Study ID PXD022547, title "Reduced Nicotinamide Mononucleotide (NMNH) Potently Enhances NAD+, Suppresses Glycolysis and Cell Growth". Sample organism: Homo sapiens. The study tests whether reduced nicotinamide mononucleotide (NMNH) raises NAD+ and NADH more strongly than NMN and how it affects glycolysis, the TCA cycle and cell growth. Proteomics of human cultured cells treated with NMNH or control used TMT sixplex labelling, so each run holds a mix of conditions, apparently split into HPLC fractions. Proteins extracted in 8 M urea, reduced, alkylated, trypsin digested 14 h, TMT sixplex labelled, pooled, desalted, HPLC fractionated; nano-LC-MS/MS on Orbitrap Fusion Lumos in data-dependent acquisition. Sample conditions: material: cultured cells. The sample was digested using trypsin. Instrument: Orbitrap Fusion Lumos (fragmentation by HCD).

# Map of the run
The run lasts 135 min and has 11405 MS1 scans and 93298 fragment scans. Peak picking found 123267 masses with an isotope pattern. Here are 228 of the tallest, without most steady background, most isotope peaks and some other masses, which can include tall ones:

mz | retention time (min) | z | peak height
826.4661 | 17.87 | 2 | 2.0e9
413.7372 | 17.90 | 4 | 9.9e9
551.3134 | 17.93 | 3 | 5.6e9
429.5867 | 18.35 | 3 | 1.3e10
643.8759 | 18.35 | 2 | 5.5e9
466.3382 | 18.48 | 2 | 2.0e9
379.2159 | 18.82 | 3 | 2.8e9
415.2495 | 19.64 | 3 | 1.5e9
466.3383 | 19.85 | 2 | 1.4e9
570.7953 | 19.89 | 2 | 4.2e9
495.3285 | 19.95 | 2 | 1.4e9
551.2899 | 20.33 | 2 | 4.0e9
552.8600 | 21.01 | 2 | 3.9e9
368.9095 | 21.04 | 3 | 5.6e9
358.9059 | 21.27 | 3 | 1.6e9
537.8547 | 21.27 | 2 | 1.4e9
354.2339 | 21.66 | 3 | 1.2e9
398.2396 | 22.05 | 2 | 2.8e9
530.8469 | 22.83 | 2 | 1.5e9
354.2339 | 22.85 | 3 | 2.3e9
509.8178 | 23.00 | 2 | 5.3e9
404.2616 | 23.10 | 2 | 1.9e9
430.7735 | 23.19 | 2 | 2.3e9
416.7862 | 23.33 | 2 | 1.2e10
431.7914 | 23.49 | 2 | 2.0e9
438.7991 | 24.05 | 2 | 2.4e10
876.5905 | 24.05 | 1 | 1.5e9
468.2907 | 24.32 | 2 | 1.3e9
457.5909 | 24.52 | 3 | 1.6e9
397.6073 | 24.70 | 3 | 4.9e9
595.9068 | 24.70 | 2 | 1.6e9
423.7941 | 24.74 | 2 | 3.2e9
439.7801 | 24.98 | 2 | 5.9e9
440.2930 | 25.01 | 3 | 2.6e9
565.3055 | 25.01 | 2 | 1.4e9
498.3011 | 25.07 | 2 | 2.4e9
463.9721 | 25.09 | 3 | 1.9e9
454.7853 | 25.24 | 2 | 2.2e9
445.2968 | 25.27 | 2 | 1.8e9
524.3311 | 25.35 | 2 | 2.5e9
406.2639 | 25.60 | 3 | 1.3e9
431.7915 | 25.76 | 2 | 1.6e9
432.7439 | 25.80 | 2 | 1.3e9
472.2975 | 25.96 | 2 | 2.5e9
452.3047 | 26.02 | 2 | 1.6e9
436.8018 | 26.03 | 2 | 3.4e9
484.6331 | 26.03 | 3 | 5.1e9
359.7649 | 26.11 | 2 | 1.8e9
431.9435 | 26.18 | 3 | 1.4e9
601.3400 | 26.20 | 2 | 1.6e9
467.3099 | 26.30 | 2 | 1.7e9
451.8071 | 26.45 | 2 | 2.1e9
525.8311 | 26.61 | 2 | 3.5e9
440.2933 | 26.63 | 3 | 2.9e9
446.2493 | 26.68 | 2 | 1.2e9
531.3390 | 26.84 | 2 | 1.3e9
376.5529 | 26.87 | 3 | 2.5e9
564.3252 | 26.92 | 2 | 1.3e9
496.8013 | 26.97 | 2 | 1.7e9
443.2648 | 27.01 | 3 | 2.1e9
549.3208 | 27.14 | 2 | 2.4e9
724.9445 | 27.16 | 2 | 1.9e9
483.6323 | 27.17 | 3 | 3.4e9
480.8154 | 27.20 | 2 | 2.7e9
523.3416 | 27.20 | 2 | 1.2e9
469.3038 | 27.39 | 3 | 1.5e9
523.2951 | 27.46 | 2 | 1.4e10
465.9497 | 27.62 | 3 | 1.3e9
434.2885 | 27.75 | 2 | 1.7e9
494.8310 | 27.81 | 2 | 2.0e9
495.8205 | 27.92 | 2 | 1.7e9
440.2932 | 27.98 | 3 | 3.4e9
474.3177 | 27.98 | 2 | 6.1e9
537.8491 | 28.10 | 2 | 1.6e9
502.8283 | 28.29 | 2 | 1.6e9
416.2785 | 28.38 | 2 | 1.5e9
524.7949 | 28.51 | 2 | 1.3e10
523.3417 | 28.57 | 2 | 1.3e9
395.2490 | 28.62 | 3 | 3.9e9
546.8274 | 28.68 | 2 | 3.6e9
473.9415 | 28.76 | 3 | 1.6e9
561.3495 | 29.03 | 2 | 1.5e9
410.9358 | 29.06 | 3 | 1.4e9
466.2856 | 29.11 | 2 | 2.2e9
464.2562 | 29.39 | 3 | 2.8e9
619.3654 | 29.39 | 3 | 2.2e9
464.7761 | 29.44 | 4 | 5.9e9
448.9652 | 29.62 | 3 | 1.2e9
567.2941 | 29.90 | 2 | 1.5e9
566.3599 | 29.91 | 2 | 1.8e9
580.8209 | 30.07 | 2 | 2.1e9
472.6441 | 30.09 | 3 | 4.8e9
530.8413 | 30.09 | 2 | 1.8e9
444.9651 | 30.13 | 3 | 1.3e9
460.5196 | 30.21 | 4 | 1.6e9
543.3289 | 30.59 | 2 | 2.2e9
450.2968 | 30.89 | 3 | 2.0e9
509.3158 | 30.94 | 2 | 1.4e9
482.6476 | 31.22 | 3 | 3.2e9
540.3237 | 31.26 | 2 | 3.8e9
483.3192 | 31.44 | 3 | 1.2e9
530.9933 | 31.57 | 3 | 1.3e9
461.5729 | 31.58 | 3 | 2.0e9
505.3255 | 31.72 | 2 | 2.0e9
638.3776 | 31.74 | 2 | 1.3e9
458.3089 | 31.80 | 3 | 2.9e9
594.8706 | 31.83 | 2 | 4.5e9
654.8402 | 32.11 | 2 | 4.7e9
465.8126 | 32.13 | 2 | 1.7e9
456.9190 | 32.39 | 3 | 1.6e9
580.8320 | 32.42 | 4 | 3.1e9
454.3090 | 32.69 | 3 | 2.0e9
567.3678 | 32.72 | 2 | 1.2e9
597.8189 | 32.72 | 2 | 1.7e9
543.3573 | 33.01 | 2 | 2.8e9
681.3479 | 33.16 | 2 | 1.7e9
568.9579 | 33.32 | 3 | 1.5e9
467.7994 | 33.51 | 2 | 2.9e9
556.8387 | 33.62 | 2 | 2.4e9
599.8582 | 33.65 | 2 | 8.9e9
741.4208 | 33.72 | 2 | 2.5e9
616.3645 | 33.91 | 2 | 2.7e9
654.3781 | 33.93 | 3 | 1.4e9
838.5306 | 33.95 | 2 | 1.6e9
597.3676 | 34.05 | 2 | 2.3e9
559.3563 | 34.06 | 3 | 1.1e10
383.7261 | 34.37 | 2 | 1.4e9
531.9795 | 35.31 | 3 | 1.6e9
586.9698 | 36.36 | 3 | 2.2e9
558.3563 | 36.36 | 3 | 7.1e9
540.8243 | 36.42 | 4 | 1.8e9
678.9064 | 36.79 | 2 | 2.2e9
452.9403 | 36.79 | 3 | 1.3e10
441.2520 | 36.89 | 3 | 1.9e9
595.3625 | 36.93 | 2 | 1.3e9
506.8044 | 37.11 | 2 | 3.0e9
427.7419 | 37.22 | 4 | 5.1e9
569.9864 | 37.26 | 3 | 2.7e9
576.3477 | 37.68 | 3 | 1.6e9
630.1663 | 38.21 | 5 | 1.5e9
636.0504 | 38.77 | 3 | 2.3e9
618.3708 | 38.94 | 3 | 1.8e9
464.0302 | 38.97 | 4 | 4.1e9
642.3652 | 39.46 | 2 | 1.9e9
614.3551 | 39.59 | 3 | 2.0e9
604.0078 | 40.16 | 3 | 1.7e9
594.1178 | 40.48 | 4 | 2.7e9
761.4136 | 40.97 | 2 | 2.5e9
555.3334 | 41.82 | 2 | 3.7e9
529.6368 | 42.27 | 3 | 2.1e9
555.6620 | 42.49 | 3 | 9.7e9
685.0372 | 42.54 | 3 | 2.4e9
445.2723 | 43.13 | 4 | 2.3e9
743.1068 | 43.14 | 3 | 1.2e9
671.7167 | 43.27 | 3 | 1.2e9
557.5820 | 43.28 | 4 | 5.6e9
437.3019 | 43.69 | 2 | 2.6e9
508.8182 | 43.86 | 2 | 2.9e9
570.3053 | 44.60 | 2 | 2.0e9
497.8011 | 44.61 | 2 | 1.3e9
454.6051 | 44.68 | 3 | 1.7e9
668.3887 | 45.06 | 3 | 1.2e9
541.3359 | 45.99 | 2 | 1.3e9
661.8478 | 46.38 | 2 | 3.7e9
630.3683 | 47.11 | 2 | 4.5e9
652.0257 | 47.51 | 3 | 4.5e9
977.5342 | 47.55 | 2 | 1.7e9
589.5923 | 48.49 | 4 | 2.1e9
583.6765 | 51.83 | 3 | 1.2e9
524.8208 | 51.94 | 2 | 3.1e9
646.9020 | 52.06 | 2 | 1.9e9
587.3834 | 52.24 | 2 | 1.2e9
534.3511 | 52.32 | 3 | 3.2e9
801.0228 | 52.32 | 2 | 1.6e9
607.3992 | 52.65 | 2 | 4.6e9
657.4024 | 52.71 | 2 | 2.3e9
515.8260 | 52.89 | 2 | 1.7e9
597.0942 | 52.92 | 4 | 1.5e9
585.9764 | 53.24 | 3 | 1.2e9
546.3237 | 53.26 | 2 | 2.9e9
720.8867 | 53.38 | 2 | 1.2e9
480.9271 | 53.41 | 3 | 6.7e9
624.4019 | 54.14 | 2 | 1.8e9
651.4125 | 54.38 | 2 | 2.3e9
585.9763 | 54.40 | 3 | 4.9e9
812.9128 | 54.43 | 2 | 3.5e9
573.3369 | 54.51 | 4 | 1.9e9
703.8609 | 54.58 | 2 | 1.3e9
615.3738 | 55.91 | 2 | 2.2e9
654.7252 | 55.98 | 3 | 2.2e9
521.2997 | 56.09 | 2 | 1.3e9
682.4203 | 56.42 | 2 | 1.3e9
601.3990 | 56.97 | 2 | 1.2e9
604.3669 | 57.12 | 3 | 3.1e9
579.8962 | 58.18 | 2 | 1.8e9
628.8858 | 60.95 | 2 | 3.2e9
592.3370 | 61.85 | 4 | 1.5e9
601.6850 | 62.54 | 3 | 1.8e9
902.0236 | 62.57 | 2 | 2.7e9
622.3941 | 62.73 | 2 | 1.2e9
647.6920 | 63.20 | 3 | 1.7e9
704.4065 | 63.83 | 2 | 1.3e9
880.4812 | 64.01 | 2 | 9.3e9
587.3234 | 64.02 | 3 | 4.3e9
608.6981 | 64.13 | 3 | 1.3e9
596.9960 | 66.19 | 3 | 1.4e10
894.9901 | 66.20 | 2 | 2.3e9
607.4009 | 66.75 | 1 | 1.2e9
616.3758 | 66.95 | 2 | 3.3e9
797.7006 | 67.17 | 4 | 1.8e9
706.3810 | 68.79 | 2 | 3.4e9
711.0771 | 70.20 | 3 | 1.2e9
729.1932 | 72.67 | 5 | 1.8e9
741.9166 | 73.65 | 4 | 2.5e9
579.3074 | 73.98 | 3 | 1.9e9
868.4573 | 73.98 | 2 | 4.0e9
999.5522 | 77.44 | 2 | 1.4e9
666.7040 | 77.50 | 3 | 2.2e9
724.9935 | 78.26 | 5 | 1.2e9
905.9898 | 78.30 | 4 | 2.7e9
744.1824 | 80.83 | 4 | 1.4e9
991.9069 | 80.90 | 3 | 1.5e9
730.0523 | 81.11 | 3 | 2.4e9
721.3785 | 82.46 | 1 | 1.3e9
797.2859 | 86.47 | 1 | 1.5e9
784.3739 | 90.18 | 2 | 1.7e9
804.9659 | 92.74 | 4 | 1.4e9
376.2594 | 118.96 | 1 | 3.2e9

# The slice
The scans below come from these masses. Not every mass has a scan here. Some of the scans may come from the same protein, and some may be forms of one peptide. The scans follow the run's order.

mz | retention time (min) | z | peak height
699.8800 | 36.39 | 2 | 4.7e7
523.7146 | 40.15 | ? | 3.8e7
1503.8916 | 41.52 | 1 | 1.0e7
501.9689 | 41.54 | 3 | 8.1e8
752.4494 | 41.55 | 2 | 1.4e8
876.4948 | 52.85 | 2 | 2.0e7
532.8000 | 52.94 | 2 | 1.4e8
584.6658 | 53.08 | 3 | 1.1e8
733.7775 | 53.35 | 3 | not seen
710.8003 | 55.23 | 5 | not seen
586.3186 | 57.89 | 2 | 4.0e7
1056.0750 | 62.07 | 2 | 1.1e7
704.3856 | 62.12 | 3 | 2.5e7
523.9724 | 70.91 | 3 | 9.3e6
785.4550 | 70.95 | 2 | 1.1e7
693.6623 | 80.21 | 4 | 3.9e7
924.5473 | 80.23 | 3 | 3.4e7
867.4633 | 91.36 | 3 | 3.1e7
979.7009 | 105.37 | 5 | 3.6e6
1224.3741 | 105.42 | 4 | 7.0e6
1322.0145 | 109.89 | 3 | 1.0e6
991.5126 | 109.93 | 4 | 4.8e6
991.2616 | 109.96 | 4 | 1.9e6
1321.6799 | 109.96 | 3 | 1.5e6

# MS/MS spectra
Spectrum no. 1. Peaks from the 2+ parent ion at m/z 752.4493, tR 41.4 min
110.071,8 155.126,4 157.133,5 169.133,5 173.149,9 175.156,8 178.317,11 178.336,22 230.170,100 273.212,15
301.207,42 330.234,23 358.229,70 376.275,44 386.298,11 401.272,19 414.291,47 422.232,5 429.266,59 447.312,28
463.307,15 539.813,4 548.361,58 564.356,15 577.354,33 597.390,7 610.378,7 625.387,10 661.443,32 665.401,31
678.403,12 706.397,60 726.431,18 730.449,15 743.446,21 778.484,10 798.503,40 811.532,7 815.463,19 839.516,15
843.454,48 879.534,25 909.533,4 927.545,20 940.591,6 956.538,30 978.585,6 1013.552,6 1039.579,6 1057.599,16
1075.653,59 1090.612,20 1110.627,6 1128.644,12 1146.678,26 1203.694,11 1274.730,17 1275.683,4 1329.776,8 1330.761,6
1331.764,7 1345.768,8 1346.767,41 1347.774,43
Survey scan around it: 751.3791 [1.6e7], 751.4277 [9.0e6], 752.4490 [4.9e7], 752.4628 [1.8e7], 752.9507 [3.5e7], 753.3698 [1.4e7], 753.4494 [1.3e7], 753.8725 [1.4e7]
Candidate: (+229.16)-ALYEHLTAK(+229.16) (very strong, 99%)
Source protein: Leucine-rich PPR motif-containing protein, mitochondrial (LRPPRC, P42704)
Peak assignments: 230.170 tag ion | 706.397 b4 | 548.361 y3 | 843.454 b5 | 414.291 b2 | 376.275 y1 | 301.207 b1 | 798.503 y5 | 577.354 b3 | 661.443 y4 | 956.538 b6 | 447.312 y2 | 743.446 parent-H2O^2+ | 1090.612 y7 | 927.545 y6 | 815.463 a5 | 273.212 a1 | 678.403 a4 | 1203.694 y8 | 386.298 a2 | 110.071 H immonium | 1039.579 b7-H2O | 422.232 b5^2+ | 909.533 y6-H2O

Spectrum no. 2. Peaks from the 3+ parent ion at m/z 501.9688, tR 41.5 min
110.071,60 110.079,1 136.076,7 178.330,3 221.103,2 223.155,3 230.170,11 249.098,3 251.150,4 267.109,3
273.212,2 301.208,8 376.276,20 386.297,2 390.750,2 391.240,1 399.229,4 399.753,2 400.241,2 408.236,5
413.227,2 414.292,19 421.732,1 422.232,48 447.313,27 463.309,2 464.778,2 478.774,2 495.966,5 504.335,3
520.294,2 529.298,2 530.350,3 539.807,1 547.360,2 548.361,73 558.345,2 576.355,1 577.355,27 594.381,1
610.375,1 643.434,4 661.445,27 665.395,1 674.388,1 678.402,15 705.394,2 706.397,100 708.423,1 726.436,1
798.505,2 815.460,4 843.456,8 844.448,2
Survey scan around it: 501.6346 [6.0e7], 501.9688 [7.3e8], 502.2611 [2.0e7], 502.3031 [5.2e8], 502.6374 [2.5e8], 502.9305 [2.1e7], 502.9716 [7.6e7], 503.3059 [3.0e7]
The same neutral mass as scan 1, at another charge and at about the same time. Recurring here: that scan's b4, b5, b5^2+, y1, y2, y3, y4 and y5.
Candidate: (+229.16)-ALYEHLTAK(+229.16) (very strong, 99%)
Source protein: Leucine-rich PPR motif-containing protein, mitochondrial (LRPPRC, P42704)
Peak assignments: 706.397 b4 | 548.361 y3 | 110.071 H immonium | 422.232 b5^2+ | 447.313 y2 | 577.355 b3 | 661.445 y4 | 376.276 y1 | 414.292 b2 | 678.402 a4 | 230.170 tag ion | 301.208 b1 | 843.456 b5 | 136.076 Y immonium | 495.966 parent-H2O^3+ | 643.434 y4-H2O | 251.150 int HL | 815.460 a5 | 223.155 int HL-CO | 530.350 y3-H2O | 249.098 int EH-H2O | 267.109 int EH | 520.294 b7-H2O^2+ | 413.227 b5-H2O^2+ | 386.297 a2 | 798.505 y5 | 529.298 b7^2+ | 399.753 y5^2+ | 273.212 a1 | 478.774 b6^2+ | 390.750 y5-H2O^2+ | 391.240 y5-NH3^2+

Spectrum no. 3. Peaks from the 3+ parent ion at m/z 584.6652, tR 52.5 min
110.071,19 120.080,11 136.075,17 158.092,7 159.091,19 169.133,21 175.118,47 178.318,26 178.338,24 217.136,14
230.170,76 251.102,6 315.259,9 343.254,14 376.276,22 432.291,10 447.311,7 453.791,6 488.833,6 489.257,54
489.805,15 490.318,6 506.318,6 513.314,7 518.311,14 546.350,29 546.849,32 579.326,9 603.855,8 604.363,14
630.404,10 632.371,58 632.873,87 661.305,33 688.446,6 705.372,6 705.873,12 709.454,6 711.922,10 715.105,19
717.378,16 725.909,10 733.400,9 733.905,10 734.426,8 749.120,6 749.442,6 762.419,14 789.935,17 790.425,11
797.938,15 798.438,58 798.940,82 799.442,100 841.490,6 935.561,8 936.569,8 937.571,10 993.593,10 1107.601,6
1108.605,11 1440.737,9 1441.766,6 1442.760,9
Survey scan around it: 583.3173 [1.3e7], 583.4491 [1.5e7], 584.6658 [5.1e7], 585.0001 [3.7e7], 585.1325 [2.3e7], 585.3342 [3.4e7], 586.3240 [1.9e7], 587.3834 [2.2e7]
Candidate: (+229.16)-LYK(+229.16)IN(+0.98)GDWQR (very strong, 99%)
Source protein: Leucine-rich PPR motif-containing protein, mitochondrial (LRPPRC, P42704)
Peak assignments: 632.873 b7^2+ M+1 | 230.170 tag ion | 632.371 b7^2+ | 489.257 y3 | 175.118 y1 | 661.305 y5 | 546.849 b5^2+ M+1 | 546.350 b5^2+ | 159.091 W immonium | 136.075 Y immonium | 343.254 b1 | 432.291 b3^2+ | 315.259 a1 | 158.092 y1-NH3 | 488.833 b4^2+ | 705.372 y9^2+ | 749.442 int YK(+229.16)IN(+0.98) | 506.318 b2

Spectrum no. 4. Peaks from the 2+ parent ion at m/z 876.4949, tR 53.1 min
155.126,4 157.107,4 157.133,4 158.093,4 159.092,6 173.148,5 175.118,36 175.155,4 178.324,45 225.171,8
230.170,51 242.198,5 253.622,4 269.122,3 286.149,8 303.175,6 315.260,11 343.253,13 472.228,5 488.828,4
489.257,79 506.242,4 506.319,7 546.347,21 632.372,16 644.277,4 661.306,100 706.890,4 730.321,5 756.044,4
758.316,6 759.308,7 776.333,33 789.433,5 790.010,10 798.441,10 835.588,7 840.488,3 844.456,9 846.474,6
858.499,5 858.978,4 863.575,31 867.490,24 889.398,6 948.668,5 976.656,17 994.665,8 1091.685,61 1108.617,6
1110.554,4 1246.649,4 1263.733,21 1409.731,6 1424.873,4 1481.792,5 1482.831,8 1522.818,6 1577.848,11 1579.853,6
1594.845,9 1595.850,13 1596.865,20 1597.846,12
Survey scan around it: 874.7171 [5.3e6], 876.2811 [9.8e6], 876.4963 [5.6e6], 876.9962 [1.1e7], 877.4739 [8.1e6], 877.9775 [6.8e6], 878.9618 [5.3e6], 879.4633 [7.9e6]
The same neutral mass as scan 3, at another charge. The peaks in common include that scan's b1, b2, b5^2+, b7^2+, y1, y3 and y5.
Candidate: (+229.16)-LYK(+229.16)IN(+0.98)GDWQR (very strong, 99%)
Source protein: Leucine-rich PPR motif-containing protein, mitochondrial (LRPPRC, P42704)
Peak assignments: 661.306 y5 | 489.257 y3 | 1091.685 b5 | 230.170 tag ion | 175.118 y1 | 776.333 y6 | 863.575 b3 | 867.490 parent-H2O^2+ | 1263.733 b7 | 546.347 b5^2+ | 976.656 b4 | 632.372 b7^2+ | 343.253 b1 | 315.260 a1 | 286.149 y2-NH3 | 506.319 b2 | 759.308 y6-NH3 | 835.588 a3 | 1409.731 y9 | 758.316 y6-H2O | 303.175 y2 | 159.092 W immonium | 948.668 a4 | 789.433 b9^2+ | 472.228 y3-NH3 | 644.277 y5-NH3 | 158.093 y1-NH3 | 157.107 y1-H2O

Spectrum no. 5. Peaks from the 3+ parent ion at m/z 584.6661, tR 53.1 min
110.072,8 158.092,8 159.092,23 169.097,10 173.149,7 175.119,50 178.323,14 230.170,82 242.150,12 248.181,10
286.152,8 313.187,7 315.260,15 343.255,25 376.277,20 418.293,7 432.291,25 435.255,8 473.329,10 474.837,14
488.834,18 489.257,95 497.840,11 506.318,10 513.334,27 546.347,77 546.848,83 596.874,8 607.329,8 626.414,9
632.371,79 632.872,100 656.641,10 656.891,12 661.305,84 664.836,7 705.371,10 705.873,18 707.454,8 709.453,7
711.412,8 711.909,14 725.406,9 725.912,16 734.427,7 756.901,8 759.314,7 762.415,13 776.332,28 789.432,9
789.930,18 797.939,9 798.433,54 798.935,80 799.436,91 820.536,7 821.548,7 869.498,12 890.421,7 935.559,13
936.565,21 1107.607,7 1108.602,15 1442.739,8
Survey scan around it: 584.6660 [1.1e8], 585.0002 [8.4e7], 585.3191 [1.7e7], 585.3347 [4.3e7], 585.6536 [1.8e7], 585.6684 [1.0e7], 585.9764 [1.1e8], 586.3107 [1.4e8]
Same neutral mass as scan 4, in a different charge state and at about the same time. Shared peaks include that scan's b1, b2, b5^2+, b7^2+, y1, y3, y5 and y6.
Candidate: (+229.16)-LYK(+229.16)IN(+0.98)GDWQR (very strong, 99%)
Source protein: Leucine-rich PPR motif-containing protein, mitochondrial (LRPPRC, P42704)
Peak assignments: 632.872 b7^2+ M+1 | 489.257 y3 | 661.305 y5 | 546.848 b5^2+ M+1 | 230.170 tag ion | 632.371 b7^2+ | 546.347 b5^2+ | 175.119 y1 | 776.332 y6 | 343.255 b1 | 432.291 b3^2+ | 159.092 W immonium | 705.873 y9^2+ M+1 | 488.834 b4^2+ | 725.912 b8^2+ M+1 | 315.260 a1 | 705.371 y9^2+ | 506.318 b2 | 725.406 b8^2+ | 286.152 y2-NH3 | 158.092 y1-NH3

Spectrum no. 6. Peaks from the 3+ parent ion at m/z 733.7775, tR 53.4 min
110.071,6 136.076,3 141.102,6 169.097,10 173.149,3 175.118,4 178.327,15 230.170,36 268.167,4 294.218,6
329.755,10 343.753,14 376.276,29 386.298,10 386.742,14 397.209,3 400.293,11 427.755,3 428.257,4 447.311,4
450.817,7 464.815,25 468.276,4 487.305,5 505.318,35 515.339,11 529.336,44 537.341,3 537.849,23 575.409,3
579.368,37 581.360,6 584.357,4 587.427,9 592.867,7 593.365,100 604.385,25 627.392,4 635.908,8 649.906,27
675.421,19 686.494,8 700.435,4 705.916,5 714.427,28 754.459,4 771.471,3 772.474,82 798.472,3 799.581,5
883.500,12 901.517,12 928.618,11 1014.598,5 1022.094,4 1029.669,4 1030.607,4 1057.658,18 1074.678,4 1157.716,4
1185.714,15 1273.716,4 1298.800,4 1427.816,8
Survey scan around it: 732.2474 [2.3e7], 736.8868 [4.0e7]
Candidate: (+229.16)-K(+229.16)VIEEQLEPAVEK(+229.16) (very strong, 99%)
Source protein: Leucine-rich PPR motif-containing protein, mitochondrial (LRPPRC, P42704)
Peak assignments: 593.365 b6^2+ | 772.474 y5 | 529.336 b5^2+ | 230.170 tag ion | 505.318 y2 | 376.276 y1 | 714.427 b8^2+ | 649.906 b7^2+ | 604.385 y3 | 464.815 b4^2+ | 675.421 y4 | 1057.658 b5 | 1185.714 b6 | 386.742 y5^2+ | 343.753 b2^2+ | 901.517 y6 | 883.500 y6-H2O | 928.618 b4 | 400.293 b3^2+ | 169.097 int PA | 587.427 b1 | 686.494 b2 | 294.218 b1^2+ | 141.102 int PA-CO | 705.916 b8-NH3^2+ | 487.305 y2-H2O | 799.581 b3 | 1014.598 y7 | 268.167 int PAV | 584.357 b6-H2O^2+ | 754.459 y5-H2O | 1298.800 b7 | 1029.669 a5 | 798.472 b10^2+ | 397.209 int EPAV

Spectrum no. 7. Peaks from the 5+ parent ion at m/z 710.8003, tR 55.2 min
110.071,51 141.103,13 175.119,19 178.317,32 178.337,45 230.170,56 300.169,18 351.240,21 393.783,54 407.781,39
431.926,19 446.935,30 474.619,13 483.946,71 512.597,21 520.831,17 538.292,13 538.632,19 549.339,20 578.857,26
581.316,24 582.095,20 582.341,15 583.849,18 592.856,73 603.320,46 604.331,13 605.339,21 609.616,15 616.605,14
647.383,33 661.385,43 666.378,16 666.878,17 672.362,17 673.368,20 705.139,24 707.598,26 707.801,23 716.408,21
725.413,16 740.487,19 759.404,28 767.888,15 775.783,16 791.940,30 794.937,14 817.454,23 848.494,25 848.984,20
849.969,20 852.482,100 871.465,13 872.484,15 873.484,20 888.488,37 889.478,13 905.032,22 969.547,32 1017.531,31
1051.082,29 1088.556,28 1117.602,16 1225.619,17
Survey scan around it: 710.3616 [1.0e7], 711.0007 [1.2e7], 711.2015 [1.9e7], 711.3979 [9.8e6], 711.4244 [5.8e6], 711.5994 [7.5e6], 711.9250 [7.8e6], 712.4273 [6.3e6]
Candidate: (+229.16)-K(+229.16)NIPEGSHQYELLK(+229.16)HAEATLGSGNLR (very strong, 99%)
Source protein: MOB kinase activator 1A (MOB1A, Q9H8S9) (or a close relative)
Peak assignments: 592.856 b7^2+ | 483.946 b9^3+ | 230.170 tag ion | 110.071 H immonium | 603.320 y6 | 661.385 b8^2+ | 407.781 b3^2+ | 888.488 y9 | 969.547 y16^2+ | 1017.531 y10 | 791.940 y13^2+ | 1051.082 y17^2+ | 1088.556 y11 | 848.494 y14^2+ | 581.316 b11^3+ | 817.454 y8 | 905.032 y15^2+ | 716.408 y7 | 351.240 b2^2+ | 549.339 b6^2+ | 175.119 y1 | 583.849 b7-H2O^2+ | 1225.619 y12 | 520.831 b5^2+ | 725.413 b9^2+ | 775.783 b14^3+ | 538.292 b10^3+ | 871.465 b11^2+

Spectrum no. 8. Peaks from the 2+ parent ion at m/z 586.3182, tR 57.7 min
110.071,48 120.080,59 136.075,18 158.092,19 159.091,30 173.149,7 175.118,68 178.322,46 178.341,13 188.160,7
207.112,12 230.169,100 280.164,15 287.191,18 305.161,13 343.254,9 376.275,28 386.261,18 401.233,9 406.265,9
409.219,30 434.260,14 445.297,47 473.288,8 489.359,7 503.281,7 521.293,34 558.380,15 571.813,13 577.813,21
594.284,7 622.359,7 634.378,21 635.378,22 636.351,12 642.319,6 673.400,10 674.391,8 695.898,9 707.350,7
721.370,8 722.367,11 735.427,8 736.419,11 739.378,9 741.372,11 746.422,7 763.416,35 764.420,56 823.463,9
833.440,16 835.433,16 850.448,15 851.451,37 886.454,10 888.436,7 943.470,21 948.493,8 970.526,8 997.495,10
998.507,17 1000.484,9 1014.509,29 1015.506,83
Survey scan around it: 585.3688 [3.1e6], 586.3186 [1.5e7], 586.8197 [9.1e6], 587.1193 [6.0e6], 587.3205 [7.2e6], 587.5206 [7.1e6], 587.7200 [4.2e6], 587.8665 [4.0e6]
Candidate: (+229.16)-GFSLESFR (very strong, 99%)
Source protein: Kinetochore-associated protein DSN1 homolog (DSN1, Q9H410)
Peak assignments: 230.169 tag ion | 175.118 y1 | 120.080 F immonium | 763.416 b5 | 521.293 b3 | 409.219 y3 | 577.813 parent-NH3^2+ | 634.378 b4 | 158.092 y1-NH3 | 287.191 b1 | 850.448 b6 | 434.260 b2 | 305.161 y2-NH3 | 406.265 a2 | 735.427 a5 | 503.281 b3-H2O

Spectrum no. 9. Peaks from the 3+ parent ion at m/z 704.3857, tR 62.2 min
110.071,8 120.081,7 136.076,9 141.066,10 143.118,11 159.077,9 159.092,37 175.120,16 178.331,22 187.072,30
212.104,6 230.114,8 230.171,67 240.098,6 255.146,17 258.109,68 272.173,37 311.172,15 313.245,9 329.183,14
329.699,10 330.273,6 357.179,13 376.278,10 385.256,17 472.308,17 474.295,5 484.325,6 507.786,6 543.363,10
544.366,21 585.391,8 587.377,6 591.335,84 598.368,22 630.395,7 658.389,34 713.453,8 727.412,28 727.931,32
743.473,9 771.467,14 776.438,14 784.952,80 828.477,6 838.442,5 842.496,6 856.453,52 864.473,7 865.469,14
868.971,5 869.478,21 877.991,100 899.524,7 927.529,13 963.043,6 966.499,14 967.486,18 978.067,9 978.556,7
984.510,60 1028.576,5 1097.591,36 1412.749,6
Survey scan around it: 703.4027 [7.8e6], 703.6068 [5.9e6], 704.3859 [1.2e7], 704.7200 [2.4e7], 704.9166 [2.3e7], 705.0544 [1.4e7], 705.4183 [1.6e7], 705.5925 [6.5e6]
Candidate: ADAVWNK(+229.16)IQEENVIPR (very strong, 99%)
Source protein: Leucine-rich PPR motif-containing protein, mitochondrial (LRPPRC, P42704)
Peak assignments: 877.991 y12^2+ | 784.952 y11^2+ | 258.109 b3 | 230.171 tag ion | 984.510 y8 | 856.453 y7 | 159.092 W immonium | 272.173 y2 | 1097.591 y9 | 658.389 int WNK(+229.16) | 727.931 y10^2+ | 187.072 b2 | 727.412 y6 | 598.368 y5 | 869.478 y12-NH3^2+ | 967.486 y8-NH3 | 472.308 int NK(+229.16) | 255.146 y2-NH3 | 385.256 y3 | 175.120 y1 | 329.183 a4 | 966.499 y8-H2O | 776.438 y11-NH3^2+ | 771.467 int WNK(+229.16)I | 357.179 b4 | 927.529 y13^2+ | 159.077 a2 | 230.114 a3 | 713.453 int NK(+229.16)IQ | 585.391 int NK(+229.16)I | 484.325 y4 | 507.786 b7^2+ | 240.098 b3-H2O | 963.043 y14^2+ | 838.442 y7-H2O

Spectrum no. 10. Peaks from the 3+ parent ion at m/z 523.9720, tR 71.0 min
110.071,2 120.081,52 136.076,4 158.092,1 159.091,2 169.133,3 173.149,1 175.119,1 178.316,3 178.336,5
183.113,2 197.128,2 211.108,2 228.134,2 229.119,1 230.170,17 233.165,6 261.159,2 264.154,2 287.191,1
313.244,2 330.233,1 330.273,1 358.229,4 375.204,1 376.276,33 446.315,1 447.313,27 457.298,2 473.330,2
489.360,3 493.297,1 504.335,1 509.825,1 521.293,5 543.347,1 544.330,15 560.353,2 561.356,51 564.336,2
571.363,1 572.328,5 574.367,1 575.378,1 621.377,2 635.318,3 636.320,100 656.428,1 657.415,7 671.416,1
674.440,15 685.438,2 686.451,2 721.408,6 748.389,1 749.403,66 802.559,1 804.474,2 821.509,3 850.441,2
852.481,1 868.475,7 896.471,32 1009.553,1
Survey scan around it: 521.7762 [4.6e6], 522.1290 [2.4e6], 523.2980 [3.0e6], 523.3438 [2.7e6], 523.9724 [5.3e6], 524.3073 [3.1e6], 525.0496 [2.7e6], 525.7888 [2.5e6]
Candidate: (+229.16)-GAYDIFLNAK(+229.16) (very strong, 99%)
Source protein: Leucine-rich PPR motif-containing protein, mitochondrial (LRPPRC, P42704)
Peak assignments: 636.320 b4 | 749.403 b5 | 120.081 F immonium | 561.356 y3 | 376.276 y1 | 896.471 b6 | 447.313 y2 | 230.170 tag ion | 544.330 y3-NH3 | 674.440 y4 | 657.415 y4-NH3 | 868.475 a6 | 721.408 a5 | 233.165 int IF-CO | 521.293 b3 | 136.076 Y immonium | 358.229 b2 | 821.509 y5 | 228.134 int LN | 261.159 int IF | 375.204 int FLN | 330.233 a2 | 493.297 a3 | 229.119 int DI | 1009.553 b7 | 543.347 y3-H2O | 656.428 y4-H2O | 287.191 b1

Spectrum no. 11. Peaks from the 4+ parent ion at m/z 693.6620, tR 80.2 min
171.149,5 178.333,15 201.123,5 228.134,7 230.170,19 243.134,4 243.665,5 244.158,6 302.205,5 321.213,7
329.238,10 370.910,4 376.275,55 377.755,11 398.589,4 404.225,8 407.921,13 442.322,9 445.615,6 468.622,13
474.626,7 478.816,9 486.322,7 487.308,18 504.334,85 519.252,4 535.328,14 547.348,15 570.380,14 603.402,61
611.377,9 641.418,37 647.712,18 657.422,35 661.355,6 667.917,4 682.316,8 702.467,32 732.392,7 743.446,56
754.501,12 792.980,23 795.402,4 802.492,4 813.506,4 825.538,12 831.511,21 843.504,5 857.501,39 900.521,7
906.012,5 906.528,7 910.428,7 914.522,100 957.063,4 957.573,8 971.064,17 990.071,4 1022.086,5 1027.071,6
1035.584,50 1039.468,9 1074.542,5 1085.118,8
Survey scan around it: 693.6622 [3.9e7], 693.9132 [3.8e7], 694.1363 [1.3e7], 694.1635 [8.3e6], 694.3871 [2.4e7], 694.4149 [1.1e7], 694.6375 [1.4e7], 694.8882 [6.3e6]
Candidate: (+229.16)-VIQALAMK(+229.16)GDVENIEVVQK(+229.16) (very strong, 99%)
Source protein: Leucine-rich PPR motif-containing protein, mitochondrial (LRPPRC, P42704)
Peak assignments: 914.522 b13^2+ | 504.334 y2 | 603.402 y3 | 743.446 b10^2+ | 376.275 y1 | 1035.584 b15^2+ | 857.501 b12^2+ | 641.418 b4 | 657.422 b8^2+ | 702.467 y4 | 792.980 b11^2+ | 831.511 y5 | 230.170 tag ion | 487.308 y2-NH3 | 971.064 b14^2+ | 570.380 b3 | 825.538 b6 | 754.501 b5 | 329.238 b1 | 442.322 b2 | 1085.118 b16^2+ | 228.134 int NI | 486.322 y2-H2O | 1027.071 b15-NH3^2+ | 661.355 int MK(+229.16)GD | 244.158 y2-NH3^2+ | 302.205 y3^2+ | 906.012 b13-NH3^2+ | 813.506 y5-H2O | 243.134 int IE

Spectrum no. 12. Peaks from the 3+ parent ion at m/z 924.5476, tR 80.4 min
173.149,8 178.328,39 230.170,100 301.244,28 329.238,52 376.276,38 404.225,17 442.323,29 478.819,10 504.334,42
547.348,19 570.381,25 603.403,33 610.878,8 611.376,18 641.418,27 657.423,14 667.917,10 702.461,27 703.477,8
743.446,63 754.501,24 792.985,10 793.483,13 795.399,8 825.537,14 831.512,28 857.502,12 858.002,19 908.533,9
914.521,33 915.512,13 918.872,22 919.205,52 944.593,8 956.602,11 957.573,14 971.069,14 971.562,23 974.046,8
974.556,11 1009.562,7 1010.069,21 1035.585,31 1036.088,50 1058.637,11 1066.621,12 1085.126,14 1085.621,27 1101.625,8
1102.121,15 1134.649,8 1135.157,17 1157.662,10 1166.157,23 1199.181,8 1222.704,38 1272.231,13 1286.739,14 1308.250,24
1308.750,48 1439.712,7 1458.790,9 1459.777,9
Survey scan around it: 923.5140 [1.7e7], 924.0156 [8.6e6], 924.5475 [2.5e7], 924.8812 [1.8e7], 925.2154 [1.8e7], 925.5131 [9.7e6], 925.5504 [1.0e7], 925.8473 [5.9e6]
Same neutral mass as scan 11, in a different charge state and at about the same time. Recurring here: scan 11's b14^2+, b15^2+, b16^2+, y1, y2, y3, y4 and y5.
Candidate: (+229.16)-VIQALAMK(+229.16)GDVENIEVVQK(+229.16) (very strong, 99%)
Source protein: Leucine-rich PPR motif-containing protein, mitochondrial (LRPPRC, P42704)
Peak assignments: 230.170 tag ion | 743.446 b10^2+ | 919.205 parent-NH3^3+ M+1 | 329.238 b1 | 1036.088 b15^2+ M+1 | 504.334 y2 | 376.276 y1 | 603.403 y3 | 914.521 b13^2+ | 1035.585 b15^2+ | 442.323 b2 | 301.244 a1 | 831.512 y5 | 702.461 y4 | 1085.621 b16^2+ M+1 | 641.418 b4 | 570.381 b3 | 754.501 b5 | 971.562 b14^2+ M+1 | 918.872 parent-NH3^3+ | 858.002 b12^2+ M+1 | 1135.157 b17^2+ M+1 | 1102.121 y16^2+ M+1 | 657.423 b8^2+ | 1286.739 y9 | 825.537 b6 | 1085.126 b16^2+ | 971.069 b14^2+ | 793.483 b11^2+ M+1 | 857.502 b12^2+ | 974.556 y13^2+ M+1 | 1058.637 y7 | 792.985 b11^2+ | 908.533 y12^2+ | 1458.790 y11 | 944.593 y6 | 1101.625 y16^2+ | 1134.649 b17^2+ | 974.046 y13^2+ | 1009.562 y14^2+

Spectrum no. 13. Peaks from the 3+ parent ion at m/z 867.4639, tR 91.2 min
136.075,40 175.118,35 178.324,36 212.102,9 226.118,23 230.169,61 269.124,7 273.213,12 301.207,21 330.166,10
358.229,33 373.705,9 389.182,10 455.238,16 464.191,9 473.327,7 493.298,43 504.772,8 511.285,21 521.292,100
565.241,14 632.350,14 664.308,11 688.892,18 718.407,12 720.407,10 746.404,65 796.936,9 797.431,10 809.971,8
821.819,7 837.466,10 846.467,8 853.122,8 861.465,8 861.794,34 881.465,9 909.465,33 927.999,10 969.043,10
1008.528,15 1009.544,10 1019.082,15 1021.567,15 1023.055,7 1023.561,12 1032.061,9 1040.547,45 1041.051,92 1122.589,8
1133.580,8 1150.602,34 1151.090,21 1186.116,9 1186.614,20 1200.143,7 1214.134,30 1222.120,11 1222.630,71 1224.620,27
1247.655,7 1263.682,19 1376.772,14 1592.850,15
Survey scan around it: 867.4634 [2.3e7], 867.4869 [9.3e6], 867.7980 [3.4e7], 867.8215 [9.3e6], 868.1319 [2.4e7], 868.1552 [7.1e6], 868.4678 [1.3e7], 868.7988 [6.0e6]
Candidate: (+229.16)-AGYPQYVSEILEK(+229.16)VTC(+57.02)ER (very strong, 99%)
Source protein: Leucine-rich PPR motif-containing protein, mitochondrial (LRPPRC, P42704)
Peak assignments: 521.292 b3 | 1041.051 y15^2+ M+1 | 746.404 b5 | 230.169 tag ion | 1040.547 y15^2+ | 493.298 a3 | 136.075 Y immonium | 175.118 y1 | 1150.602 y7 | 861.794 parent-NH3^3+ | 909.465 b6 | 358.229 b2 | 1224.620 b9 | 226.118 int PQ | 511.285 y6^2+ | 301.207 b1 | 1263.682 y8 | 688.892 y9^2+ | 1021.567 y6 | 1008.528 b7 | 1592.850 y11 | 565.241 y4 | 632.350 y8^2+ | 1376.772 y9 | 273.213 a1 | 718.407 a5 | 664.308 y5 | 389.182 int YPQ | 837.466 y12-H2O^2+ | 797.431 y11^2+ M+1 | 927.999 y13^2+ | 969.043 b13^2+ | 330.166 int SEI | 881.465 a6 | 796.936 y11^2+ | 464.191 y3 | 1133.580 y7-NH3 | 861.465 parent-H2O^3+ | 846.467 y12^2+

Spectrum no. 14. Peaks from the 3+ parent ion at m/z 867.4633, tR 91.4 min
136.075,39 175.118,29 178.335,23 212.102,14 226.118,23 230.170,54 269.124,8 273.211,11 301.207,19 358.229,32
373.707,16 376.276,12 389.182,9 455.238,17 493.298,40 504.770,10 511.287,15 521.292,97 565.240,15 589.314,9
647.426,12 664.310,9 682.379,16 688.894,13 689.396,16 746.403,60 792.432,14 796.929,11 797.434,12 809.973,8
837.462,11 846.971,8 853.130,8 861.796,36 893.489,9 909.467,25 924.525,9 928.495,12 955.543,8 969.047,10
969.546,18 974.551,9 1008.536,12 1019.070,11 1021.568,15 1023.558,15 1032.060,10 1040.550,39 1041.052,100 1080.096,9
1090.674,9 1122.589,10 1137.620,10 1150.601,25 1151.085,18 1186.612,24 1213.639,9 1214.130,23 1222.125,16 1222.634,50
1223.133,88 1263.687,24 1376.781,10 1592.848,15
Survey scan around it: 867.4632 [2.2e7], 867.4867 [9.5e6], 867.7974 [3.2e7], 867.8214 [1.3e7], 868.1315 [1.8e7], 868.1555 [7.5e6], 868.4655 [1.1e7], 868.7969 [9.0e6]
The same precursor as scan 13 and at about the same time. The peaks in common include scan 13's y6^2+, y7, y8, y9, y9^2+, y11, y11^2+ and y15^2+.
Candidate: (+229.16)-AGYPQYVSEILEK(+229.16)VTC(+57.02)ER (very strong, 99%)
Source protein: Leucine-rich PPR motif-containing protein, mitochondrial (LRPPRC, P42704)
Peak assignments: 521.292 b3 | 746.403 b5 | 230.170 tag ion | 493.298 a3 | 136.075 Y immonium | 1040.550 y15^2+ | 861.796 parent-NH3^3+ | 358.229 b2 | 175.118 y1 | 909.467 b6 | 1150.601 y7 | 1263.687 y8 | 226.118 int PQ | 1214.130 b17^2+ M+1 | 301.207 b1 | 969.546 b13^2+ M+1 | 689.396 y9^2+ M+1 | 1592.848 y11 | 511.287 y6^2+ | 565.240 y4 | 1021.568 y6 | 688.894 y9^2+ | 1008.536 b7 | 797.434 y11^2+ M+1 | 273.211 a1 | 796.929 y11^2+ | 837.462 y12-H2O^2+ | 1376.781 y9 | 969.047 b13^2+ | 1213.639 b17^2+ | 389.182 int YPQ | 664.310 y5

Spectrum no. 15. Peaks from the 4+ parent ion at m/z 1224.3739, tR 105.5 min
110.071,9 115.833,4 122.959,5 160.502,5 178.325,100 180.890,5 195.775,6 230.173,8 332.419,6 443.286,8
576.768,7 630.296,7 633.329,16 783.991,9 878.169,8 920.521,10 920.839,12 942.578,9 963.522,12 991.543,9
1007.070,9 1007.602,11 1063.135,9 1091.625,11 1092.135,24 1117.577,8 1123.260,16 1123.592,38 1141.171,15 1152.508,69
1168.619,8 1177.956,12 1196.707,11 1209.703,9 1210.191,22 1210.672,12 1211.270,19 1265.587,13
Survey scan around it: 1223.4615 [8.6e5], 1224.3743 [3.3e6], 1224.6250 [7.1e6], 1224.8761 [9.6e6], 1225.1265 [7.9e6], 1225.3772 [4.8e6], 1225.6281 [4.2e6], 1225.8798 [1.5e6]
Candidate: (+229.16)-NVQGIIEILK(+229.16)GMQELGVHPDQETYTDYVIPC(+57.02)FDSVNSAR (strong, 90%)
Source protein: Leucine-rich PPR motif-containing protein, mitochondrial (LRPPRC, P42704)
Peak assignments: 1152.508 y10 | 1123.592 b26^3+ M+1 | 1092.135 b16^2+ M+1 | 633.329 y6 | 1123.260 b26^3+ | 1141.171 b17^2+ | 1265.587 y11 | 1091.625 b16^2+ | 783.991 b10^2+ | 1209.703 b18^2+ | 1063.135 b15^2+ | 110.071 H immonium | 443.286 b2 | 576.768 y10^2+

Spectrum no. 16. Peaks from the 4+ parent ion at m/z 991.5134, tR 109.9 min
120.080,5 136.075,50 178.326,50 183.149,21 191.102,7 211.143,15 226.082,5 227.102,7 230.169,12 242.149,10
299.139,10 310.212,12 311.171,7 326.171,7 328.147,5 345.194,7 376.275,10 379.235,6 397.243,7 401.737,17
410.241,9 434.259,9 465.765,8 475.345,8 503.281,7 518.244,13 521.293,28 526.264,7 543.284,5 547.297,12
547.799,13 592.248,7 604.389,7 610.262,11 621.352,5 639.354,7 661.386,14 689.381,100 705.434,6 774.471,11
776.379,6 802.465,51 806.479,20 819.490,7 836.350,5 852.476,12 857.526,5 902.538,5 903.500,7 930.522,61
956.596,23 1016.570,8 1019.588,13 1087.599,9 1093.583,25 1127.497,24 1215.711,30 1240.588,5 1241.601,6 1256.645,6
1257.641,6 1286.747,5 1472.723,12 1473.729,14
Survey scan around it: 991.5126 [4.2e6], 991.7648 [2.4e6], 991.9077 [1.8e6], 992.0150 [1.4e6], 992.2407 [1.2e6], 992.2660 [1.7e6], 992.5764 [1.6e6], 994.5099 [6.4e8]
Candidate: (+229.16)-GFSPALQYYTDPLVSLENVLLTALPNHSSSPETTA as its M+1 isotope (strong, 90%)
Source protein: tRNA:m(4)X modification enzyme TRM13 homolog (TRMT13, Q9NUP7)
Peak assignments: 689.381 b5 | 930.522 b7 | 802.465 b6 | 136.075 Y immonium | 521.293 b3 | 1093.583 b8 | 1127.497 y11 | 183.149 int PL-CO | 211.143 int PL | 1473.729 b11 M+1 | 661.386 a5 | 518.244 y5 | 310.212 int PLV | 1472.723 b11 | 230.169 tag ion | 774.471 a6 | 242.149 int LQ | 410.241 int PALQ | 434.259 b2 | 191.102 y2 | 326.171 int DPL | 227.102 int PE | 503.281 b3-H2O | 397.243 int PLVS | 1257.641 b9 M+1 | 1241.601 y12 M+1 | 1256.645 b9 | 1240.588 y12 | 328.147 int PET | 120.080 F immonium

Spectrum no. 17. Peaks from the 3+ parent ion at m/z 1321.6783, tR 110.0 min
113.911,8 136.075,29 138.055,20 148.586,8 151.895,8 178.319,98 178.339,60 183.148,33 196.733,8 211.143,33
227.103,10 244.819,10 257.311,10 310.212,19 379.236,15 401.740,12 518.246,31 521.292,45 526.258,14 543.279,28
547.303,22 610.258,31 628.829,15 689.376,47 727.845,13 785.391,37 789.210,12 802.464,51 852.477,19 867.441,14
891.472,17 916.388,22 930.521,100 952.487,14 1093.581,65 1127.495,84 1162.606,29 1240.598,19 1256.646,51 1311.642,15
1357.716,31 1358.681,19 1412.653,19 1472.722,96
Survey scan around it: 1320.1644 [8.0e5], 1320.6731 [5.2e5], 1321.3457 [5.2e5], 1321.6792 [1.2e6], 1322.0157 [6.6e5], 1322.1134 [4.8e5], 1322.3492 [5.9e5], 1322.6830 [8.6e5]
Candidate: (+229.16)-GFSPALQYYTDPLVSLENVLLTALPNHSSSPETTA as its M+1 isotope (strong, 90%)
Source protein: tRNA:m(4)X modification enzyme TRM13 homolog (TRMT13, Q9NUP7)
Peak assignments: 930.521 b7 | 1472.722 b11 | 1127.495 y11 | 1093.581 b8 | 1256.646 b9 | 802.464 b6 | 689.376 b5 | 521.292 b3 | 211.143 int PL | 183.148 int PL-CO | 518.246 y5 | 1357.716 b10 | 610.258 int PNHSSS | 136.075 Y immonium | 916.388 y9 | 1412.653 y14 | 1240.598 y12 | 310.212 int PLV | 227.103 int PE

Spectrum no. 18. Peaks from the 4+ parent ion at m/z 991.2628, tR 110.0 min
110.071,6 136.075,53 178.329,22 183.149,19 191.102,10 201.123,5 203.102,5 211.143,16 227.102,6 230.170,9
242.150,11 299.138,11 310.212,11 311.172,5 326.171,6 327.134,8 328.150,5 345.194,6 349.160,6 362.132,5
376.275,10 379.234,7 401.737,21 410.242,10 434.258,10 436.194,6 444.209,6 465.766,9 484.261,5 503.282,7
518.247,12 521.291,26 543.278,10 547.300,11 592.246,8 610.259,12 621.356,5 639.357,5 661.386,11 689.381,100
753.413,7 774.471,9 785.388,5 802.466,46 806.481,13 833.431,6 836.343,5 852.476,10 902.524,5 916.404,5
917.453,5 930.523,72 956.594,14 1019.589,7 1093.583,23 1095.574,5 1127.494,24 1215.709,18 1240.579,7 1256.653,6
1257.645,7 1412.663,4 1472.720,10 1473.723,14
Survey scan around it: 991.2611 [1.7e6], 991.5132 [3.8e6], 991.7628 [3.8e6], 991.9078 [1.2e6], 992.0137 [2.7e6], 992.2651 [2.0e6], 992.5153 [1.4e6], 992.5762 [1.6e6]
Candidate: (+229.16)-GFSPALQYYTDPLVSLENVLLTALPNHSSSPETTA (strong, 90%)
Source protein: tRNA:m(4)X modification enzyme TRM13 homolog (TRMT13, Q9NUP7)
Peak assignments: 689.381 b5 | 930.523 b7 | 136.075 Y immonium | 802.466 b6 | 521.291 b3 | 1127.494 y11 | 1093.583 b8 | 183.149 int PL-CO | 211.143 int PL | 1473.723 b11 M+1 | 610.259 int PNHSSS | 518.247 y5 | 299.138 int YY-CO | 310.212 int PLV | 661.386 a5 | 242.150 int LQ | 1472.720 b11 | 191.102 y2 | 434.258 b2 | 410.242 int PALQ | 230.170 tag ion | 774.471 a6 | 327.134 int YY | 503.282 b3-H2O | 1240.579 y12 | 227.102 int PE | 1256.653 b9 | 349.160 int PNH | 444.209 int SLEN | 326.171 int DPL | 110.071 H immonium | 436.194 int PNHS | 902.524 a7 | 328.150 int PET | 203.102 int TT | 916.404 y9 | 201.123 int SL | 1412.663 y14

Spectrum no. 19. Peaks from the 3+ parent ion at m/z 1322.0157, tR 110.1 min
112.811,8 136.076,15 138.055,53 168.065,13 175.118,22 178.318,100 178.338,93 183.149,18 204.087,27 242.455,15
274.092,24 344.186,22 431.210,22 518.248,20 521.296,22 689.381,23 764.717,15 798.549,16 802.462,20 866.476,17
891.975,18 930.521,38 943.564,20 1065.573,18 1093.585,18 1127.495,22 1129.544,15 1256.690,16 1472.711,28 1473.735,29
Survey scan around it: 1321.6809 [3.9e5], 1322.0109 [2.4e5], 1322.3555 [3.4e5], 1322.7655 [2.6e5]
Candidate: (+229.16)-GFSPALQYYTDPLVSLENVLLTALPNHSSSPETTA as its M+2 isotope (weak, 60%)
Source protein: tRNA:m(4)X modification enzyme TRM13 homolog (TRMT13, Q9NUP7), if the peptide is right
Peak assignments: 930.521 b7 | 1472.711 b11 | 689.381 b5 | 1127.495 y11 | 521.296 b3 | 518.248 y5 | 802.462 b6 | 1093.585 b8 | 136.076 Y immonium

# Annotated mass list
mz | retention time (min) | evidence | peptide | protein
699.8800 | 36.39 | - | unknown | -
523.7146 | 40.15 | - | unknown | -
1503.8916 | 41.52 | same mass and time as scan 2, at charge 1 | (+229.16)-ALYEHLTAK(+229.16) | LRPPRC
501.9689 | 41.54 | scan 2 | (+229.16)-ALYEHLTAK(+229.16) | LRPPRC
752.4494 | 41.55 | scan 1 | (+229.16)-ALYEHLTAK(+229.16) | LRPPRC
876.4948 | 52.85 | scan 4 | (+229.16)-LYK(+229.16)IN(+0.98)GDWQR | LRPPRC
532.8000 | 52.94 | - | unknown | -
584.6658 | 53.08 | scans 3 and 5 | (+229.16)-LYK(+229.16)IN(+0.98)GDWQR | LRPPRC
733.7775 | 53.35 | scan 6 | (+229.16)-K(+229.16)VIEEQLEPAVEK(+229.16) | LRPPRC
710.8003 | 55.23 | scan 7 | (+229.16)-K(+229.16)NIPEGSHQYELLK(+229.16)HAEATLGSGNLR | MOB1A (or a close relative)
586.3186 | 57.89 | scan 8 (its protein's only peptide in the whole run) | (+229.16)-GFSLESFR | DSN1 (rests on one peptide)
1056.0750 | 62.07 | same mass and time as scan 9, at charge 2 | ADAVWNK(+229.16)IQEENVIPR | LRPPRC
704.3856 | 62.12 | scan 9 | ADAVWNK(+229.16)IQEENVIPR | LRPPRC
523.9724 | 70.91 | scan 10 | (+229.16)-GAYDIFLNAK(+229.16) | LRPPRC
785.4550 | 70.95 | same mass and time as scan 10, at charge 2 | (+229.16)-GAYDIFLNAK(+229.16) | LRPPRC
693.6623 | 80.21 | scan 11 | (+229.16)-VIQALAMK(+229.16)GDVENIEVVQK(+229.16) | LRPPRC
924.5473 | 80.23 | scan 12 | (+229.16)-VIQALAMK(+229.16)GDVENIEVVQK(+229.16) | LRPPRC
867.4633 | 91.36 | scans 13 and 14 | (+229.16)-AGYPQYVSEILEK(+229.16)VTC(+57.02)ER | LRPPRC
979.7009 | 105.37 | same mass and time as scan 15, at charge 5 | (+229.16)-NVQGIIEILK(+229.16)GMQELGVHPDQETYTDYVIPC(+57.02)FDSVNSAR | LRPPRC
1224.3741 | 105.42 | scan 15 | (+229.16)-NVQGIIEILK(+229.16)GMQELGVHPDQETYTDYVIPC(+57.02)FDSVNSAR | LRPPRC
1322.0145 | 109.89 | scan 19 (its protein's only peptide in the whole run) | (+229.16)-GFSPALQYYTDPLVSLENVLLTALPNHSSSPETTA as its M+2 isotope (uncertain) | TRMT13, if the peptide is right (rests on one peptide)
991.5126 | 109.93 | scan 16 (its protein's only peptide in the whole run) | (+229.16)-GFSPALQYYTDPLVSLENVLLTALPNHSSSPETTA as its M+1 isotope | TRMT13 (rests on one peptide)
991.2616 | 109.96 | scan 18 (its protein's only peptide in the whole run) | (+229.16)-GFSPALQYYTDPLVSLENVLLTALPNHSSSPETTA | TRMT13 (rests on one peptide)
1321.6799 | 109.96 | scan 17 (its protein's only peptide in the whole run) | (+229.16)-GFSPALQYYTDPLVSLENVLLTALPNHSSSPETTA as its M+1 isotope | TRMT13 (rests on one peptide)

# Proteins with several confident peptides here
- Scans 1, 2, 3, 4, 5, 6, 9, 10, 11, 12, 13, 14 and 15: 8 peptides of Leucine-rich PPR motif-containing protein, mitochondrial (LRPPRC, P42704). These scans cover residues 315-332, 454-492, 964-989, 1050-1059, 1145-1163, 1224-1236 and 1339-1347 of its 1394 residues.